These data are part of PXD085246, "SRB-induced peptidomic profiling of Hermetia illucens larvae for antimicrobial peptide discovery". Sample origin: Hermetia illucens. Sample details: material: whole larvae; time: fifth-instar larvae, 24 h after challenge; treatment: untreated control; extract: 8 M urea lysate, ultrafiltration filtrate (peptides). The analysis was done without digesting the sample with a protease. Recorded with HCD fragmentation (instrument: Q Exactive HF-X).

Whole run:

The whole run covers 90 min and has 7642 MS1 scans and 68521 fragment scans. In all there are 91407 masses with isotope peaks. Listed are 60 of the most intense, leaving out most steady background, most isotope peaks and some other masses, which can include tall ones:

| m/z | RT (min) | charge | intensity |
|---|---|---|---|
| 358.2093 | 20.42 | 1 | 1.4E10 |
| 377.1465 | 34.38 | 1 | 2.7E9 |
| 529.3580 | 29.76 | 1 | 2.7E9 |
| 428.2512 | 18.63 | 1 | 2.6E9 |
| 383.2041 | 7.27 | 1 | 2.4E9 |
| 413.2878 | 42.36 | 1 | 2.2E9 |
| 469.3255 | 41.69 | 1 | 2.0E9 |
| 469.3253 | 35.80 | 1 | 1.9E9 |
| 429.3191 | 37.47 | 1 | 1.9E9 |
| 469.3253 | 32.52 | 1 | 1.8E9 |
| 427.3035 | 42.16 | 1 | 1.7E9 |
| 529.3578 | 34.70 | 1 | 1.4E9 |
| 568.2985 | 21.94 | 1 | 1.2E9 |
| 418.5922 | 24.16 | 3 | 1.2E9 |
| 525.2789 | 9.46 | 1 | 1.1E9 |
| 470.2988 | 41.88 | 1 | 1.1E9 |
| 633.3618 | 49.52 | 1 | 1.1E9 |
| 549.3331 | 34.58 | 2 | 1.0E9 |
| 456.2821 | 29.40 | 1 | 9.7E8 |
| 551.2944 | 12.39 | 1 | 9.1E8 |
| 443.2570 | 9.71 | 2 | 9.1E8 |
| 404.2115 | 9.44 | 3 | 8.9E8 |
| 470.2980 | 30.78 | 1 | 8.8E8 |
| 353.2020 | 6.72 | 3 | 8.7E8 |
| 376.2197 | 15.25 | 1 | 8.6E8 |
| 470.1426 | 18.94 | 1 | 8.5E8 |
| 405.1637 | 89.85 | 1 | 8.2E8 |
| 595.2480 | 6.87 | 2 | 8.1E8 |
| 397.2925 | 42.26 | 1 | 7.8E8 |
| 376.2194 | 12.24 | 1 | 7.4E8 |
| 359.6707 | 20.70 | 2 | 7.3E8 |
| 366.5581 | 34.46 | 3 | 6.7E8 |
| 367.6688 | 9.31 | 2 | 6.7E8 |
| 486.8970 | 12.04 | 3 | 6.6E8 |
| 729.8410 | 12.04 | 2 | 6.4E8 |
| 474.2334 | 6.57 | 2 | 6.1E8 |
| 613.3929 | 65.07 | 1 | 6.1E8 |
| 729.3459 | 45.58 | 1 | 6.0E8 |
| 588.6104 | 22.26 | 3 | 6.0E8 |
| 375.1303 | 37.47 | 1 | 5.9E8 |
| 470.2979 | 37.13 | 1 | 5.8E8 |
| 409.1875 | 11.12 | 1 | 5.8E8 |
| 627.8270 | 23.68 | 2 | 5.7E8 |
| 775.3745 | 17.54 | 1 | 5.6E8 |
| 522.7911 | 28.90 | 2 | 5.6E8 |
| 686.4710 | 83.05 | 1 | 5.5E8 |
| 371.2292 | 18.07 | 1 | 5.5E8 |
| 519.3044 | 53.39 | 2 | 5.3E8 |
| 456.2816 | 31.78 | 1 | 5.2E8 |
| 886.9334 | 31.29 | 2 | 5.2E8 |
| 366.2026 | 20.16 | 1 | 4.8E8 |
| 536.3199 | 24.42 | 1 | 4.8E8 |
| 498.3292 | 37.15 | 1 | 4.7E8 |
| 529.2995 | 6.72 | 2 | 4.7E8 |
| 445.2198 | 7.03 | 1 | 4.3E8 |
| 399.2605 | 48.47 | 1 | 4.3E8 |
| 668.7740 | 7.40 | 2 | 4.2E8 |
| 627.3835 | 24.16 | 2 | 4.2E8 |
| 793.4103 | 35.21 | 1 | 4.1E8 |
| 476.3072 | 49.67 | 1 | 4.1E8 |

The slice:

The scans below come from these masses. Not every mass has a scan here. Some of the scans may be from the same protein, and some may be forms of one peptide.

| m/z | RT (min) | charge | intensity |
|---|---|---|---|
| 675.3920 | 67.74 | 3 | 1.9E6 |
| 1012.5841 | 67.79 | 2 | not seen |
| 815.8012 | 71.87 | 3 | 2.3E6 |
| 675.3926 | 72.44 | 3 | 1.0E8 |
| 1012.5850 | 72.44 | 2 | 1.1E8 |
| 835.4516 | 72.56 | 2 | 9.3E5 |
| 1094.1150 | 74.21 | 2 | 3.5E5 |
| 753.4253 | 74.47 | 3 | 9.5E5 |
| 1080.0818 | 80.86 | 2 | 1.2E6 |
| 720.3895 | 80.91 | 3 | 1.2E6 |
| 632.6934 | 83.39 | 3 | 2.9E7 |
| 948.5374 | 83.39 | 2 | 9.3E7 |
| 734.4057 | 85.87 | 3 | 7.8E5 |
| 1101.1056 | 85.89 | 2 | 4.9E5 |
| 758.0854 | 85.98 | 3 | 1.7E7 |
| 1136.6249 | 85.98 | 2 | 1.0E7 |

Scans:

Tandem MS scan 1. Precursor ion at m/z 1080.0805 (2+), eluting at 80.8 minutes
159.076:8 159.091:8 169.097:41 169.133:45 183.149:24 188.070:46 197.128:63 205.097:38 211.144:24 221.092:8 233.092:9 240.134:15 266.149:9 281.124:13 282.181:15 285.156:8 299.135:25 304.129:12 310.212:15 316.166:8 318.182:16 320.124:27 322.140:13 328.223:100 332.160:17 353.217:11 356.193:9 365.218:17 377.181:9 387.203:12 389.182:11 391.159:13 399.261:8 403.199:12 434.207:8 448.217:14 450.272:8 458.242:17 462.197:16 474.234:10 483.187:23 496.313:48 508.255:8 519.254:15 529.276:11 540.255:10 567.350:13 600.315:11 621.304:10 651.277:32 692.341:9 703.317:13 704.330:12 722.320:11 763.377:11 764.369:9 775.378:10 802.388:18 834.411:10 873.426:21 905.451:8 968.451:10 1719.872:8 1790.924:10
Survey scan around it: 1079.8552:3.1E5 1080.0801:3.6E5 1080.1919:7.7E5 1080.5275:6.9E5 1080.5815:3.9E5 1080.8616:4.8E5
Proposed sequence: AAAYAAPFAAAYTAPIAAPAPVL
Certainty: fairly confident
From: Cuticle protein 16.5 (HERILL_LOCUS5703, A0A7R8YRB6)
Ion assignments:
159.076 8 unknown
159.091 8 unknown
169.097 41 unknown
169.133 45 unknown
183.149 24 unknown
188.070 46 unknown
197.128 63 unknown
205.097 38 unknown
211.144 24 unknown
221.092 8 unknown
233.092 9 unknown
240.134 15 internal AAP
266.149 9 internal PAP
281.124 13 unknown
282.181 15 internal API
285.156 8 unknown
299.135 25 unknown
304.129 12 unknown
310.212 15 y3-H2O
316.166 8 internal APF
318.182 16 unknown
320.124 27 unknown
322.140 13 unknown
328.223 100 y3
332.160 17 unknown
353.217 11 internal APIA
356.193 9 unknown
365.218 17 internal PAPV
377.181 9 b4
387.203 12 internal AAPF
389.182 11 unknown
391.159 13 unknown
399.261 8 y4
403.199 12 internal YAAP
434.207 8 unknown
448.217 14 b5
450.272 8 internal PIAAP
458.242 17 internal PFAAA
462.197 16 unknown
474.234 10 unknown
483.187 23 unknown
496.313 48 y5
508.255 8 unknown
519.254 15 b6
529.276 11 unknown
540.255 10 unknown
567.350 13 y6
600.315 11 unknown
621.304 10 internal PFAAAY
651.277 32 unknown
692.341 9 unknown
703.317 13 unknown
704.330 12 unknown
722.320 11 unknown
763.377 11 b8
764.369 9 unknown
775.378 10 unknown
802.388 18 unknown
834.411 10 b9
873.426 21 unknown
905.451 8 b10
968.451 10 unknown
1719.872 8 unknown
1790.924 10 unknown

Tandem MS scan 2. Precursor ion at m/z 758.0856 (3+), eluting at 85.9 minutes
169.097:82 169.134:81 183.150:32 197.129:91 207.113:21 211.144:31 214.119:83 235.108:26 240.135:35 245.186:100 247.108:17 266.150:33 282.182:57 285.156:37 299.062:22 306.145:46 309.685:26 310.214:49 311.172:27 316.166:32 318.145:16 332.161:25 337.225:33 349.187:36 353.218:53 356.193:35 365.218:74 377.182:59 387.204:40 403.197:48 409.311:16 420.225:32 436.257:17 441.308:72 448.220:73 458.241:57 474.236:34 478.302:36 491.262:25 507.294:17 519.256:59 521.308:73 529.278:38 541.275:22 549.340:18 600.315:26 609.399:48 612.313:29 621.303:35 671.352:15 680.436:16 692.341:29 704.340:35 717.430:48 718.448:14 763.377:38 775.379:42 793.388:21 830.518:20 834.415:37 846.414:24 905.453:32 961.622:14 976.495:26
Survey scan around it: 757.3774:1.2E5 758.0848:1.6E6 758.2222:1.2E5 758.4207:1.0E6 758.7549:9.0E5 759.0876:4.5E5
Against scan 1, this peptide measures about 113.09 Da heavier. Shared peaks include scan 1's b4, b5, b6, b8, b9 and b10. Shifted by that mass: that scan's y3 to 441.308 (y4 here), y5 to 609.399 (y6 here), y6 to 680.436 (y7 here).
Proposed sequence: AAAYAAPFAAAYTAPIAAPAPVLL
Certainty: confident
From: Cuticle protein 16.5 (HERILL_LOCUS5703, A0A7R8YRB6)
Ion assignments:
169.097 82 unknown
169.134 81 unknown
183.150 32 unknown
197.129 91 unknown
207.113 21 unknown
211.144 31 unknown
214.119 83 b3
235.108 26 unknown
240.135 35 internal AAP
245.186 100 y2
247.108 17 unknown
266.150 33 internal PAP
282.182 57 internal API
285.156 37 unknown
299.062 22 unknown
306.145 46 internal AAY
309.685 26 unknown
310.214 49 internal PVL
311.172 27 internal AAPA
316.166 32 internal APF
318.145 16 unknown
332.161 25 unknown
337.225 33 unknown
349.187 36 a4
353.218 53 internal APIA
356.193 35 unknown
365.218 74 internal PAPV
377.182 59 b4
387.204 40 internal AAPF
403.197 48 internal YAAP
409.311 16 unknown
420.225 32 a5
436.257 17 unknown
441.308 72 y4
448.220 73 b5
458.241 57 internal PFAAA
474.236 34 unknown
478.302 36 internal PAPVL
491.262 25 a6
507.294 17 unknown
519.256 59 b6
521.308 73 internal PIAAPA
529.278 38 unknown
541.275 22 unknown
549.340 18 unknown
600.315 26 unknown
609.399 48 y6
612.313 29 unknown
621.303 35 internal PFAAAY
671.352 15 unknown
680.436 16 y7
692.341 29 unknown
704.340 35 unknown
717.430 48 unknown
718.448 14 unknown
763.377 38 b8
775.379 42 unknown
793.388 21 unknown
830.518 20 unknown
834.415 37 b9
846.414 24 unknown
905.453 32 b10
961.622 14 unknown
976.495 26 b11

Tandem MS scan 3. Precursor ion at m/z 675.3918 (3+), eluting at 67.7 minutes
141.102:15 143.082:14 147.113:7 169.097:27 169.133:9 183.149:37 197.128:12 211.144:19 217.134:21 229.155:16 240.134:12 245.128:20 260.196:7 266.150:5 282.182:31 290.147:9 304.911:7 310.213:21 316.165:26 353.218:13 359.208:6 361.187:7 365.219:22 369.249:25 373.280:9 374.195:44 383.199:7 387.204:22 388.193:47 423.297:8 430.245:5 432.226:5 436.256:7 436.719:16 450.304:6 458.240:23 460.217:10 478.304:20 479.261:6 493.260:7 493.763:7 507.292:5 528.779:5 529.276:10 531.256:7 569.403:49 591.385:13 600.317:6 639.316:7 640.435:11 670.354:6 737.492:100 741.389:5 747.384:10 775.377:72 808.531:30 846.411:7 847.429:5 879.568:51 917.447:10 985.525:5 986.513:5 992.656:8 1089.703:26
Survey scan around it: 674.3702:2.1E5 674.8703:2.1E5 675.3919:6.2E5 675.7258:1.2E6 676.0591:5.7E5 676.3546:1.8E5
Proposed sequence: AAPFAAAYTAPIAAPAPVLLK
Certainty: confident
From: Cuticle protein 16.5 (HERILL_LOCUS5703, A0A7R8YRB6)
Ion assignments:
141.102 15 unknown
143.082 14 b2
147.113 7 y1
169.097 27 unknown
169.133 9 unknown
183.149 37 unknown
197.128 12 unknown
211.144 19 unknown
217.134 21 unknown
229.155 16 unknown
240.134 12 b3
245.128 20 unknown
260.196 7 y2
266.150 5 internal PAP
282.182 31 internal API
290.147 9 internal FAA
304.911 7 unknown
310.213 21 internal PVL
316.165 26 internal APF
353.218 13 internal APIA
359.208 6 a4
361.187 7 internal FAAA
365.219 22 internal PAPV
369.249 25 y7++
373.280 9 y3
374.195 44 unknown
383.199 7 unknown
387.204 22 b4
388.193 47 unknown
423.297 8 internal PVLL
430.245 5 a5
432.226 5 unknown
436.256 7 unknown
436.719 16 unknown
450.304 6 unknown
458.240 23 b5
460.217 10 unknown
478.304 20 internal PAPVL
479.261 6 unknown
493.260 7 unknown
493.763 7 unknown
507.292 5 unknown
528.779 5 unknown
529.276 10 b6
531.256 7 unknown
569.403 49 y5
591.385 13 internal PAPVLL
600.317 6 b7
639.316 7 unknown
640.435 11 y6
670.354 6 unknown
737.492 100 y7
741.389 5 unknown
747.384 10 unknown
775.377 72 unknown
808.531 30 y8
846.411 7 b9-H2O
847.429 5 unknown
879.568 51 y9
917.447 10 b10-H2O
985.525 5 unknown
986.513 5 unknown
992.656 8 y10
1089.703 26 y11

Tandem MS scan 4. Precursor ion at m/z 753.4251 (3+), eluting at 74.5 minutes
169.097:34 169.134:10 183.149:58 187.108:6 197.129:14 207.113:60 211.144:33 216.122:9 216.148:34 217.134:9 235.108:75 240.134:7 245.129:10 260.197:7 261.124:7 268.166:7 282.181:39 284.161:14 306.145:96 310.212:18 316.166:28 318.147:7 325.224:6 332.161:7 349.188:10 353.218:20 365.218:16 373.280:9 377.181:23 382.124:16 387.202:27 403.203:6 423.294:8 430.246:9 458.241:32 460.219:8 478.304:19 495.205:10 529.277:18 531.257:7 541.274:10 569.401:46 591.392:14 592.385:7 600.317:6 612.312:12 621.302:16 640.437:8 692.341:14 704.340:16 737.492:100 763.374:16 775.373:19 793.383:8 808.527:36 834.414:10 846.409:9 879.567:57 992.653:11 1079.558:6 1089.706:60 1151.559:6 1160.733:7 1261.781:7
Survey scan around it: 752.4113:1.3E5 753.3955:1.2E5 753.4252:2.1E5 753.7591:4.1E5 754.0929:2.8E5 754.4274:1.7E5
Compared with scan 3, this peptide measures about 234.10 Da heavier. Recurring here: scan 3's y3, y5, y6, y7, y8, y9, y10 and y11. Moved by the same mass: that scan's b2 to 377.181 (b4 here), b4 to 621.302 (b6 here), b5 to 692.341 (b7 here), b6 to 763.374 (b8 here), b7 to 834.414 (b9 here).
Proposed sequence: AYAAPFAAAYTAPIAAPAPVLLK
Certainty: confident
From: Cuticle protein 16.5 (HERILL_LOCUS5703, A0A7R8YRB6)
Ion assignments:
169.097 34 internal AP
169.134 10 internal PV-CO
183.149 58 internal PI-CO
187.108 6 unknown
197.129 14 internal PV
207.113 60 a2
211.144 33 internal PI
216.122 9 unknown
216.148 34 unknown
217.134 9 internal PF-CO
235.108 75 b2
240.134 7 internal AAP
245.129 10 internal PF
260.197 7 y2
261.124 7 unknown
268.166 7 internal APV
282.181 39 internal API
284.161 14 unknown
306.145 96 b3
310.212 18 internal PVL
316.166 28 internal APF
318.147 7 unknown
325.224 6 unknown
332.161 7 unknown
349.188 10 a4
353.218 20 internal APIA
365.218 16 internal PAPV
373.280 9 y3
377.181 23 b4
382.124 16 unknown
387.202 27 internal AAPF
403.203 6 unknown
423.294 8 internal PVLL
430.246 9 unknown
458.241 32 internal PFAAA
460.219 8 unknown
478.304 19 internal PAPVL
495.205 10 unknown
529.277 18 unknown
531.257 7 unknown
541.274 10 unknown
569.401 46 y5
591.392 14 unknown
592.385 7 unknown
600.317 6 unknown
612.312 12 unknown
621.302 16 b6
640.437 8 y6
692.341 14 b7
704.340 16 unknown
737.492 100 y7
763.374 16 b8
775.373 19 unknown
793.383 8 unknown
808.527 36 y8
834.414 10 b9
846.409 9 unknown
879.567 57 y9
992.653 11 y10
1079.558 6 unknown
1089.706 60 y11
1151.559 6 b12-H2O
1160.733 7 y12
1261.781 7 y13

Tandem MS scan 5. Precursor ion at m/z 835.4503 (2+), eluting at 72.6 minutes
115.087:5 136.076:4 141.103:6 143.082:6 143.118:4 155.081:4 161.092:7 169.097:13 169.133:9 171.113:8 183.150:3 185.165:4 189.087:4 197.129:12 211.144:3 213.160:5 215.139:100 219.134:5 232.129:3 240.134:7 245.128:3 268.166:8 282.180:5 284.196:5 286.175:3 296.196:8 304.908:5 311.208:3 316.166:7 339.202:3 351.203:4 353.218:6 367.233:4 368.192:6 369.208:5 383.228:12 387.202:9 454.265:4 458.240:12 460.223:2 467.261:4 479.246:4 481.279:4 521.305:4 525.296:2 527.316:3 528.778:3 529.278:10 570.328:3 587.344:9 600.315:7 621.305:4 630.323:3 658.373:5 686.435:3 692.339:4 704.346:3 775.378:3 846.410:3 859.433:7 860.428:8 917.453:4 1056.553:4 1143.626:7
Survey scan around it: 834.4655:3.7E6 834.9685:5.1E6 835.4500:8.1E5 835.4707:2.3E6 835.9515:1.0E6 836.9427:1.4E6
Compared with scan 3, this peptide measures about 354.27 Da lighter. The peaks in common include scan 3's b2, b3, b4, b5, b6 and b7. Shifted by that mass: that scan's y5 to 215.139 (y2 here), y6 to 286.175 (y3 here), y7 to 383.228 (y4 here), y8 to 454.265 (y5 here), y9 to 525.296 (y6 here).
Proposed sequence: AAPFAAAYTAPIAAPAPV
Certainty: confident
From: Cuticle protein 16.5 (HERILL_LOCUS5703, A0A7R8YRB6)
Ion assignments:
115.087 5 a2
136.076 4 immonium Y
141.103 6 internal AP-CO
143.082 6 b2
143.118 4 unknown
155.081 4 unknown
161.092 7 unknown
169.097 13 internal AP
169.133 9 unknown
171.113 8 unknown
183.150 3 internal PI-CO
185.165 4 unknown
189.087 4 unknown
197.129 12 y2-H2O
211.144 3 internal PI
213.160 5 unknown
215.139 100 y2
219.134 5 unknown
232.129 3 unknown
240.134 7 b3
245.128 3 internal PF
268.166 8 y3-H2O
282.180 5 internal API
284.196 5 unknown
286.175 3 y3
296.196 8 unknown
304.908 5 unknown
311.208 3 unknown
316.166 7 internal APF
339.202 3 unknown
351.203 4 unknown
353.218 6 internal APIA
367.233 4 unknown
368.192 6 unknown
369.208 5 unknown
383.228 12 y4
387.202 9 b4
454.265 4 y5
458.240 12 b5
460.223 2 unknown
467.261 4 unknown
479.246 4 unknown
481.279 4 unknown
521.305 4 internal PIAAPA
525.296 2 y6
527.316 3 unknown
528.778 3 unknown
529.278 10 b6
570.328 3 unknown
587.344 9 unknown
600.315 7 b7
621.305 4 internal PFAAAY
630.323 3 unknown
658.373 5 unknown
686.435 3 unknown
692.339 4 unknown
704.346 3 unknown
775.378 3 unknown
846.410 3 b9-H2O
859.433 7 unknown
860.428 8 unknown
917.453 4 b10-H2O
1056.553 4 unknown
1143.626 7 unknown

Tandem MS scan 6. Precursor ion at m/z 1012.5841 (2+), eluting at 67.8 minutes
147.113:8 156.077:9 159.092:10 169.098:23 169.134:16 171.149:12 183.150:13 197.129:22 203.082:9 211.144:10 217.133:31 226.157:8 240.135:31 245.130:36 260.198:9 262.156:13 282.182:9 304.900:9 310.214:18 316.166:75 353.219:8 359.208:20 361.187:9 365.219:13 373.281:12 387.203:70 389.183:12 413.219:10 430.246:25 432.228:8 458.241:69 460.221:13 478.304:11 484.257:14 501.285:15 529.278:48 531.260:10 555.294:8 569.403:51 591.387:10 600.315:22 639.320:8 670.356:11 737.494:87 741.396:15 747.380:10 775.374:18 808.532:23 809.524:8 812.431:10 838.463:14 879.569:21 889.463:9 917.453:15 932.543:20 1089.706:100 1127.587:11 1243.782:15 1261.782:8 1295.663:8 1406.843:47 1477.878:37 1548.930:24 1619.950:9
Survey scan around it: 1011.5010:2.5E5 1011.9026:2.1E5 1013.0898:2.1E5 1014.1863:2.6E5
The same neutral mass as scan 3, at another charge and at about the same time. Shared peaks include that scan's y1, y2, y3, y5, y7, y8, y9 and y11.
Proposed sequence: AAPFAAAYTAPIAAPAPVLLK
Certainty: confident
From: Cuticle protein 16.5 (HERILL_LOCUS5703, A0A7R8YRB6)
Ion assignments:
147.113 8 y1
156.077 9 unknown
159.092 10 unknown
169.098 23 internal AP
169.134 16 internal PV-CO
171.149 12 unknown
183.150 13 internal PI-CO
197.129 22 internal PV
203.082 9 unknown
211.144 10 internal PI
217.133 31 internal PF-CO
226.157 8 unknown
240.135 31 b3
245.130 36 internal PF
260.198 9 y2
262.156 13 unknown
282.182 9 internal API
304.900 9 unknown
310.214 18 internal PVL
316.166 75 internal APF
353.219 8 internal APIA
359.208 20 a4
361.187 9 internal FAAA
365.219 13 internal PAPV
373.281 12 y3
387.203 70 b4
389.183 12 unknown
413.219 10 unknown
430.246 25 a5
432.228 8 unknown
458.241 69 b5
460.221 13 unknown
478.304 11 internal PAPVL
484.257 14 unknown
501.285 15 a6
529.278 48 b6
531.260 10 unknown
555.294 8 unknown
569.403 51 y5
591.387 10 internal PAPVLL
600.315 22 b7
639.320 8 unknown
670.356 11 unknown
737.494 87 y7
741.396 15 unknown
747.380 10 unknown
775.374 18 unknown
808.532 23 y8
809.524 8 unknown
812.431 10 unknown
838.463 14 unknown
879.569 21 y9
889.463 9 unknown
917.453 15 b10-H2O
932.543 20 y19-H2O++
1089.706 100 y11
1127.587 11 b12-H2O
1243.782 15 y13-H2O
1261.782 8 y13
1295.663 8 unknown
1406.843 47 y14-H2O
1477.878 37 y15-H2O
1548.930 24 y16-H2O
1619.950 9 y17-H2O

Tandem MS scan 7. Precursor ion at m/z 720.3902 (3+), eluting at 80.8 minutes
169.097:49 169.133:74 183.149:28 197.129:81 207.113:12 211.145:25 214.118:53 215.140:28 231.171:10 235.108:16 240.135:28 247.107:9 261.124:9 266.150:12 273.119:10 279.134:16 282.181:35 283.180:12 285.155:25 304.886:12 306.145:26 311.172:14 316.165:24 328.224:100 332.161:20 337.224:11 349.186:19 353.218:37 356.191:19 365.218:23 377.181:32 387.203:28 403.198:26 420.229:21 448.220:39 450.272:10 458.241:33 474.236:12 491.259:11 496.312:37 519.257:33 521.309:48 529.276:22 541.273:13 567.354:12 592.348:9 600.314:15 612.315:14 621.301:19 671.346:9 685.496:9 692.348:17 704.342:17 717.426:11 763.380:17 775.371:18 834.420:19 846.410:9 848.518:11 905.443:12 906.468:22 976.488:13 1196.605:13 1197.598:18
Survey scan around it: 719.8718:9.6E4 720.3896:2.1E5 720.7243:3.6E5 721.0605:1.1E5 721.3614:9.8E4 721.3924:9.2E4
The same neutral mass as scan 1, at another charge and at about the same time. Recurring here: scan 1's b5, b6, b8, b9, b10, y3, y5 and y6.
Proposed sequence: AAAYAAPFAAAYTAPIAAPAPVL
Certainty: confident
From: Cuticle protein 16.5 (HERILL_LOCUS5703, A0A7R8YRB6)
Ion assignments:
169.097 49 unknown
169.133 74 unknown
183.149 28 unknown
197.129 81 unknown
207.113 12 unknown
211.145 25 unknown
214.118 53 b3
215.140 28 unknown
231.171 10 y2
235.108 16 unknown
240.135 28 internal AAP
247.107 9 unknown
261.124 9 unknown
266.150 12 internal PAP
273.119 10 unknown
279.134 16 unknown
282.181 35 internal API
283.180 12 unknown
285.155 25 unknown
304.886 12 unknown
306.145 26 internal AAY
311.172 14 internal AAPA
316.165 24 internal APF
328.224 100 y3
332.161 20 unknown
337.224 11 unknown
349.186 19 a4
353.218 37 internal APIA
356.191 19 unknown
365.218 23 internal PAPV
377.181 32 b4
387.203 28 internal AAPF
403.198 26 internal YAAP
420.229 21 unknown
448.220 39 b5
450.272 10 internal PIAAP
458.241 33 internal PFAAA
474.236 12 unknown
491.259 11 a6
496.312 37 y5
519.257 33 b6
521.309 48 internal PIAAPA
529.276 22 unknown
541.273 13 unknown
567.354 12 y6
592.348 9 unknown
600.314 15 unknown
612.315 14 unknown
621.301 19 internal PFAAAY
671.346 9 unknown
685.496 9 unknown
692.348 17 unknown
704.342 17 unknown
717.426 11 unknown
763.380 17 b8
775.371 18 unknown
834.420 19 b9
846.410 9 unknown
848.518 11 y9
905.443 12 b10
906.468 22 unknown
976.488 13 b11
1196.605 13 unknown
1197.598 18 unknown

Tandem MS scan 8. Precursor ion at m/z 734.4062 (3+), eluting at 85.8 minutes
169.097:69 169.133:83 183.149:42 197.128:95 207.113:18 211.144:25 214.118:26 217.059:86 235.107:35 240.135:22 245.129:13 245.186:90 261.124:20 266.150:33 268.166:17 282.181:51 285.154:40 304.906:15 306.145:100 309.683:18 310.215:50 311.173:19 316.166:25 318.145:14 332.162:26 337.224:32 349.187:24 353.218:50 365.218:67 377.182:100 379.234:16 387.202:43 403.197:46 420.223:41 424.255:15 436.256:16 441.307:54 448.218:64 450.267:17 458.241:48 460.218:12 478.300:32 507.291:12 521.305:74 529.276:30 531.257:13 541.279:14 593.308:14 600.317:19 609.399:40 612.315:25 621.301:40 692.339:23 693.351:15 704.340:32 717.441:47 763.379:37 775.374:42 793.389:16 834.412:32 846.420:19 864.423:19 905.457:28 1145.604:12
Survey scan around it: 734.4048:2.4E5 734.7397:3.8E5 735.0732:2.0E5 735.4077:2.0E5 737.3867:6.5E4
Relative to scan 2, this peptide measures about 71.04 Da lighter. The peaks in common include that scan's y2, y4 and y6. Shifted by that mass: scan 2's b4 to 306.145 (b3 here), b5 to 377.182 (b4 here), b6 to 448.218 (b5 here), b8 to 692.339 (b7 here), b9 to 763.379 (b8 here).
Proposed sequence: AAYAAPFAAAYTAPIAAPAPVLL
Certainty: fairly confident
From: Cuticle protein 16.5 (HERILL_LOCUS5703, A0A7R8YRB6)
Ion assignments:
169.097 69 unknown
169.133 83 unknown
183.149 42 unknown
197.128 95 unknown
207.113 18 unknown
211.144 25 unknown
214.118 26 internal AAA
217.059 86 unknown
235.107 35 unknown
240.135 22 internal AAP
245.129 13 unknown
245.186 90 y2
261.124 20 unknown
266.150 33 internal PAP
268.166 17 internal APV
282.181 51 internal API
285.154 40 unknown
304.906 15 unknown
306.145 100 b3
309.683 18 unknown
310.215 50 internal PVL
311.173 19 internal AAPA
316.166 25 internal APF
318.145 14 unknown
332.162 26 unknown
337.224 32 unknown
349.187 24 a4
353.218 50 internal APIA
365.218 67 internal PAPV
377.182 100 b4
379.234 16 unknown
387.202 43 internal AAPF
403.197 46 internal YAAP
420.223 41 a5
424.255 15 unknown
436.256 16 unknown
441.307 54 y4
448.218 64 b5
450.267 17 unknown
458.241 48 internal PFAAA
460.218 12 unknown
478.300 32 internal PAPVL
507.291 12 unknown
521.305 74 internal PIAAPA
529.276 30 unknown
531.257 13 unknown
541.279 14 unknown
593.308 14 unknown
600.317 19 unknown
609.399 40 y6
612.315 25 unknown
621.301 40 internal PFAAAY
692.339 23 b7
693.351 15 unknown
704.340 32 unknown
717.441 47 unknown
763.379 37 b8
775.374 42 unknown
793.389 16 unknown
834.412 32 b9
846.420 19 unknown
864.423 19 unknown
905.457 28 b10
1145.604 12 unknown

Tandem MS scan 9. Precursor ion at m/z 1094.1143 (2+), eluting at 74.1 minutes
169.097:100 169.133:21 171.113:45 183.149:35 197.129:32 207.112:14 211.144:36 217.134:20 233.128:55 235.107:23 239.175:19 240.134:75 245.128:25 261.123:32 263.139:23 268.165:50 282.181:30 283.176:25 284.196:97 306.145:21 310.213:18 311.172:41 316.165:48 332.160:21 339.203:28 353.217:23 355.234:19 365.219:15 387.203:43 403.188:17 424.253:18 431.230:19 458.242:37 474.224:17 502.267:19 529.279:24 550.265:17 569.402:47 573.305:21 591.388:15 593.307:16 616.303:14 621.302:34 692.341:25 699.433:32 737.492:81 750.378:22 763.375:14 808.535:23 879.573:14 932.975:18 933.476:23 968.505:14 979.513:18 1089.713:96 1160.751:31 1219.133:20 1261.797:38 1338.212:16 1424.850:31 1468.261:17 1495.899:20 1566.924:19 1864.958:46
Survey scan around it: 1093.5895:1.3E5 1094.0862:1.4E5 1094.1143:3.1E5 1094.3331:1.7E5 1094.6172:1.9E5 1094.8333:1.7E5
Relative to scan 4, this peptide measures about 71.04 Da lighter. Recurring here: that scan's y5, y7, y8, y9, y11, y12 and y13. Shifted by that mass: scan 4's b3 to 235.107 (b2 here), b4 to 306.145 (b3 here), b6 to 550.265 (b5 here), b7 to 621.302 (b6 here), b8 to 692.341 (b7 here).
Proposed sequence: YAAPFAAAYTAPIAAPAPVLLK
Certainty: confident
From: Cuticle protein 16.5 (HERILL_LOCUS5703, A0A7R8YRB6)
Ion assignments:
169.097 100 unknown
169.133 21 unknown
171.113 45 unknown
183.149 35 unknown
197.129 32 unknown
207.112 14 a2
211.144 36 unknown
217.134 20 unknown
233.128 55 unknown
235.107 23 b2
239.175 19 unknown
240.134 75 internal AAP
245.128 25 unknown
261.123 32 unknown
263.139 23 unknown
268.165 50 internal APV
282.181 30 internal API
283.176 25 unknown
284.196 97 unknown
306.145 21 b3
310.213 18 internal PVL
311.172 41 internal AAPA
316.165 48 internal APF
332.160 21 unknown
339.203 28 unknown
353.217 23 internal APIA
355.234 19 unknown
365.219 15 internal PAPV
387.203 43 internal AAPF
403.188 17 unknown
424.253 18 unknown
431.230 19 unknown
458.242 37 internal PFAAA
474.224 17 unknown
502.267 19 unknown
529.279 24 unknown
550.265 17 b5
569.402 47 y5
573.305 21 unknown
591.388 15 internal PAPVLL
593.307 16 a6
616.303 14 unknown
621.302 34 b6
692.341 25 b7
699.433 32 unknown
737.492 81 y7
750.378 22 unknown
763.375 14 b8
808.535 23 y8
879.573 14 y9
932.975 18 unknown
933.476 23 unknown
968.505 14 unknown
979.513 18 unknown
1089.713 96 y11
1160.751 31 y12
1219.133 20 unknown
1261.797 38 y13
1338.212 16 unknown
1424.850 31 y14
1468.261 17 unknown
1495.899 20 y15
1566.924 19 y16
1864.958 46 unknown

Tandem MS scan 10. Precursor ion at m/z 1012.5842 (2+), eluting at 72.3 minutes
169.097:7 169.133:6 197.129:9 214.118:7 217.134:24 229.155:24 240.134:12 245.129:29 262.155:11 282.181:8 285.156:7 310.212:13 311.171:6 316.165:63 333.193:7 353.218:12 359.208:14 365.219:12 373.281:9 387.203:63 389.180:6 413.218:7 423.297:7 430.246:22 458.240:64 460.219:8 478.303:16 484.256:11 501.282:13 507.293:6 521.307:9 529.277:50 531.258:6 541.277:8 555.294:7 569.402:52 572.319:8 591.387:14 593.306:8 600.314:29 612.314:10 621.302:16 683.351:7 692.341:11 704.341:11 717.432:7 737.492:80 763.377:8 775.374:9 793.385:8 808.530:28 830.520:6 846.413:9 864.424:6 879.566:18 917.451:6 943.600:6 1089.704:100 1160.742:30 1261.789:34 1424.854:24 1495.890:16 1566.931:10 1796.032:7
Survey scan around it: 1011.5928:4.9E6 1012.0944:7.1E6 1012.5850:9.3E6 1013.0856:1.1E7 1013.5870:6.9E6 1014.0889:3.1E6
Same precursor as scan 6, but 5 min later. Recurring here: scan 6's b7, y3, y5, y7, y8, y9, y11 and y13.
Proposed sequence: AAPFAAAYTAPIAAPAPVLLK
Certainty: confident
From: Cuticle protein 16.5 (HERILL_LOCUS5703, A0A7R8YRB6)
Ion assignments:
169.097 7 internal AP
169.133 6 internal PV-CO
197.129 9 internal PV
214.118 7 internal AAA
217.134 24 internal PF-CO
229.155 24 unknown
240.134 12 b3
245.129 29 internal PF
262.155 11 unknown
282.181 8 internal API
285.156 7 unknown
310.212 13 internal PVL
311.171 6 internal AAPA
316.165 63 internal APF
333.193 7 unknown
353.218 12 internal APIA
359.208 14 a4
365.219 12 internal PAPV
373.281 9 y3
387.203 63 b4
389.180 6 unknown
413.218 7 unknown
423.297 7 internal PVLL
430.246 22 a5
458.240 64 b5
460.219 8 unknown
478.303 16 internal PAPVL
484.256 11 unknown
501.282 13 a6
507.293 6 unknown
521.307 9 internal PIAAPA
529.277 50 b6
531.258 6 unknown
541.277 8 unknown
555.294 7 unknown
569.402 52 y5
572.319 8 a7
591.387 14 internal PAPVLL
593.306 8 unknown
600.314 29 b7
612.314 10 unknown
621.302 16 internal PFAAAY
683.351 7 unknown
692.341 11 unknown
704.341 11 unknown
717.432 7 unknown
737.492 80 y7
763.377 8 b8
775.374 9 unknown
793.385 8 unknown
808.530 28 y8
830.520 6 unknown
846.413 9 b9-H2O
864.424 6 b9
879.566 18 y9
917.451 6 b10-H2O
943.600 6 unknown
1089.704 100 y11
1160.742 30 y12
1261.789 34 y13
1424.854 24 y14
1495.890 16 y15
1566.931 10 y16
1796.032 7 unknown

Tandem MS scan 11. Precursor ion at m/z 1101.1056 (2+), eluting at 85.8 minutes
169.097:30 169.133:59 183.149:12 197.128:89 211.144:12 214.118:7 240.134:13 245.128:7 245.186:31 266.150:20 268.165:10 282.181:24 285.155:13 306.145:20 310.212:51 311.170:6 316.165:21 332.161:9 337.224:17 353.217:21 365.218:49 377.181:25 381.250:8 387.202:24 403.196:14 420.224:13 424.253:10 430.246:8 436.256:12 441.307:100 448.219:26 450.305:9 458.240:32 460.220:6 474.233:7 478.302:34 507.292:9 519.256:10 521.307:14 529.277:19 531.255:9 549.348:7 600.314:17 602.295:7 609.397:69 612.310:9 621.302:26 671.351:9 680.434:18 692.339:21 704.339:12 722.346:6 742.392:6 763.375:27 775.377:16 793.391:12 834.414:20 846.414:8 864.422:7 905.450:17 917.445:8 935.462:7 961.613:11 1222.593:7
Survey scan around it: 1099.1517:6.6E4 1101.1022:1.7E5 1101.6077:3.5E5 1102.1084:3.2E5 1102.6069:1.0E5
The same neutral mass as scan 8, in a different charge state and at about the same time. The peaks in common include scan 8's b5, b7, b8, b9, b10, y2, y4 and y6.
Proposed sequence: AAYAAPFAAAYTAPIAAPAPVLL
Certainty: confident
From: Cuticle protein 16.5 (HERILL_LOCUS5703, A0A7R8YRB6)
Ion assignments:
169.097 30 unknown
169.133 59 unknown
183.149 12 unknown
197.128 89 unknown
211.144 12 unknown
214.118 7 internal AAA
240.134 13 internal AAP
245.128 7 unknown
245.186 31 y2
266.150 20 internal PAP
268.165 10 internal APV
282.181 24 internal API
285.155 13 unknown
306.145 20 b3
310.212 51 internal PVL
311.170 6 internal AAPA
316.165 21 internal APF
332.161 9 unknown
337.224 17 unknown
353.217 21 internal APIA
365.218 49 internal PAPV
377.181 25 b4
381.250 8 internal APVL
387.202 24 internal AAPF
403.196 14 internal YAAP
420.224 13 a5
424.253 10 unknown
430.246 8 unknown
436.256 12 unknown
441.307 100 y4
448.219 26 b5
450.305 9 unknown
458.240 32 internal PFAAA
460.220 6 unknown
474.233 7 unknown
478.302 34 internal PAPVL
507.292 9 unknown
519.256 10 unknown
521.307 14 internal PIAAPA
529.277 19 unknown
531.255 9 unknown
549.348 7 unknown
600.314 17 unknown
602.295 7 unknown
609.397 69 y6
612.310 9 unknown
621.302 26 internal PFAAAY
671.351 9 unknown
680.434 18 y7
692.339 21 b7
704.339 12 unknown
722.346 6 unknown
742.392 6 unknown
763.375 27 b8
775.377 16 unknown
793.391 12 unknown
834.414 20 b9
846.414 8 unknown
864.422 7 unknown
905.450 17 b10
917.445 8 unknown
935.462 7 unknown
961.613 11 y10
1222.593 7 b13-H2O

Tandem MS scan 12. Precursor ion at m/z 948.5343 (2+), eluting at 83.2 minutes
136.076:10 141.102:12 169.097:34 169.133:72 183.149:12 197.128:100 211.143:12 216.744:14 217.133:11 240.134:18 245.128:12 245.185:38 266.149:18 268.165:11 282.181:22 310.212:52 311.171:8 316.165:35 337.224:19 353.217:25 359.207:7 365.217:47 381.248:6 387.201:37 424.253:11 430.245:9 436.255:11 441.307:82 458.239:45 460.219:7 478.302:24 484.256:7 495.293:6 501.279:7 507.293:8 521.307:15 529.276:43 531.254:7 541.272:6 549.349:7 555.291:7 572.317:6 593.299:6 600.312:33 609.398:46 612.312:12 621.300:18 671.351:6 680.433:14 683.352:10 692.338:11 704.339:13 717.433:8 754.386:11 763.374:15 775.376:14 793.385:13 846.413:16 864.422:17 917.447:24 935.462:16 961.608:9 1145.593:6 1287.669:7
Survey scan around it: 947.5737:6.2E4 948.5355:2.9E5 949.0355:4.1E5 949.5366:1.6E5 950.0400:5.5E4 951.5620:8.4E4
Compared with scan 3, the neutral mass is about 128.10 Da lighter. The peaks in common include scan 3's b3, b4, b5, b6 and b7. Moved by the same mass: that scan's y3 to 245.185 (y2 here), y5 to 441.307 (y4 here), y7 to 609.398 (y6 here), y8 to 680.433 (y7 here), y11 to 961.608 (y10 here).
Proposed sequence: AAPFAAAYTAPIAAPAPVLL
Certainty: confident
From: Cuticle protein 16.5 (HERILL_LOCUS5703, A0A7R8YRB6)
Ion assignments:
136.076 10 immonium Y
141.102 12 unknown
169.097 34 unknown
169.133 72 unknown
183.149 12 unknown
197.128 100 unknown
211.143 12 unknown
216.744 14 unknown
217.133 11 unknown
240.134 18 b3
245.128 12 unknown
245.185 38 y2
266.149 18 internal PAP
268.165 11 internal APV
282.181 22 internal API
310.212 52 internal PVL
311.171 8 internal AAPA
316.165 35 internal APF
337.224 19 unknown
353.217 25 internal APIA
359.207 7 a4
365.217 47 internal PAPV
381.248 6 internal APVL
387.201 37 b4
424.253 11 unknown
430.245 9 a5
436.255 11 unknown
441.307 82 y4
458.239 45 b5
460.219 7 unknown
478.302 24 internal PAPVL
484.256 7 unknown
495.293 6 unknown
501.279 7 a6
507.293 8 unknown
521.307 15 internal PIAAPA
529.276 43 b6
531.254 7 unknown
541.272 6 unknown
549.349 7 unknown
555.291 7 unknown
572.317 6 a7
593.299 6 unknown
600.312 33 b7
609.398 46 y6
612.312 12 unknown
621.300 18 internal PFAAAY
671.351 6 unknown
680.433 14 y7
683.352 10 unknown
692.338 11 unknown
704.339 13 unknown
717.433 8 unknown
754.386 11 unknown
763.374 15 b8
775.376 14 unknown
793.385 13 unknown
846.413 16 b9-H2O
864.422 17 b9
917.447 24 b10-H2O
935.462 16 b10
961.608 9 y10
1145.593 6 b12
1287.669 7 b14

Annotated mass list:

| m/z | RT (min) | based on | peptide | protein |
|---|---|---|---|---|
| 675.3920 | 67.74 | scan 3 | AAPFAAAYTAPIAAPAPVLLK | Cuticle protein 16.5 (A0A7R8YRB6) |
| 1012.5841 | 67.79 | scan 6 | AAPFAAAYTAPIAAPAPVLLK | Cuticle protein 16.5 (A0A7R8YRB6) |
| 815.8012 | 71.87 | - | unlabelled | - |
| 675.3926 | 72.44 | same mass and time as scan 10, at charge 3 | AAPFAAAYTAPIAAPAPVLLK | Cuticle protein 16.5 (A0A7R8YRB6) |
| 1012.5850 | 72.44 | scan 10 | AAPFAAAYTAPIAAPAPVLLK | Cuticle protein 16.5 (A0A7R8YRB6) |
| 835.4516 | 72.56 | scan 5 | AAPFAAAYTAPIAAPAPV | Cuticle protein 16.5 (A0A7R8YRB6) |
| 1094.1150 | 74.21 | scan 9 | YAAPFAAAYTAPIAAPAPVLLK | Cuticle protein 16.5 (A0A7R8YRB6) |
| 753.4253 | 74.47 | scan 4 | AYAAPFAAAYTAPIAAPAPVLLK | Cuticle protein 16.5 (A0A7R8YRB6) |
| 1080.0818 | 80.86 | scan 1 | AAAYAAPFAAAYTAPIAAPAPVL | Cuticle protein 16.5 (A0A7R8YRB6) |
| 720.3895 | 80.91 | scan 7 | AAAYAAPFAAAYTAPIAAPAPVL | Cuticle protein 16.5 (A0A7R8YRB6) |
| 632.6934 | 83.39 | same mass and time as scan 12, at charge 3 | AAPFAAAYTAPIAAPAPVLL | Cuticle protein 16.5 (A0A7R8YRB6) |
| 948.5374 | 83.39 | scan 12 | AAPFAAAYTAPIAAPAPVLL | Cuticle protein 16.5 (A0A7R8YRB6) |
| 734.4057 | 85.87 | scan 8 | AAYAAPFAAAYTAPIAAPAPVLL | Cuticle protein 16.5 (A0A7R8YRB6) |
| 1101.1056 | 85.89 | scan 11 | AAYAAPFAAAYTAPIAAPAPVLL | Cuticle protein 16.5 (A0A7R8YRB6) |
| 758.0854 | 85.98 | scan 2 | AAAYAAPFAAAYTAPIAAPAPVLL | Cuticle protein 16.5 (A0A7R8YRB6) |
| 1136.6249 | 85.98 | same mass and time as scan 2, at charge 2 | AAAYAAPFAAAYTAPIAAPAPVLL | Cuticle protein 16.5 (A0A7R8YRB6) |

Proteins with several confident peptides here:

- Scans 1, 2, 3, 4, 5, 6, 7, 8, 9, 10, 11 and 12: 8 peptides of Cuticle protein 16.5 (HERILL_LOCUS5703, A0A7R8YRB6). These scans cover residues 105-129 of its 129 residues.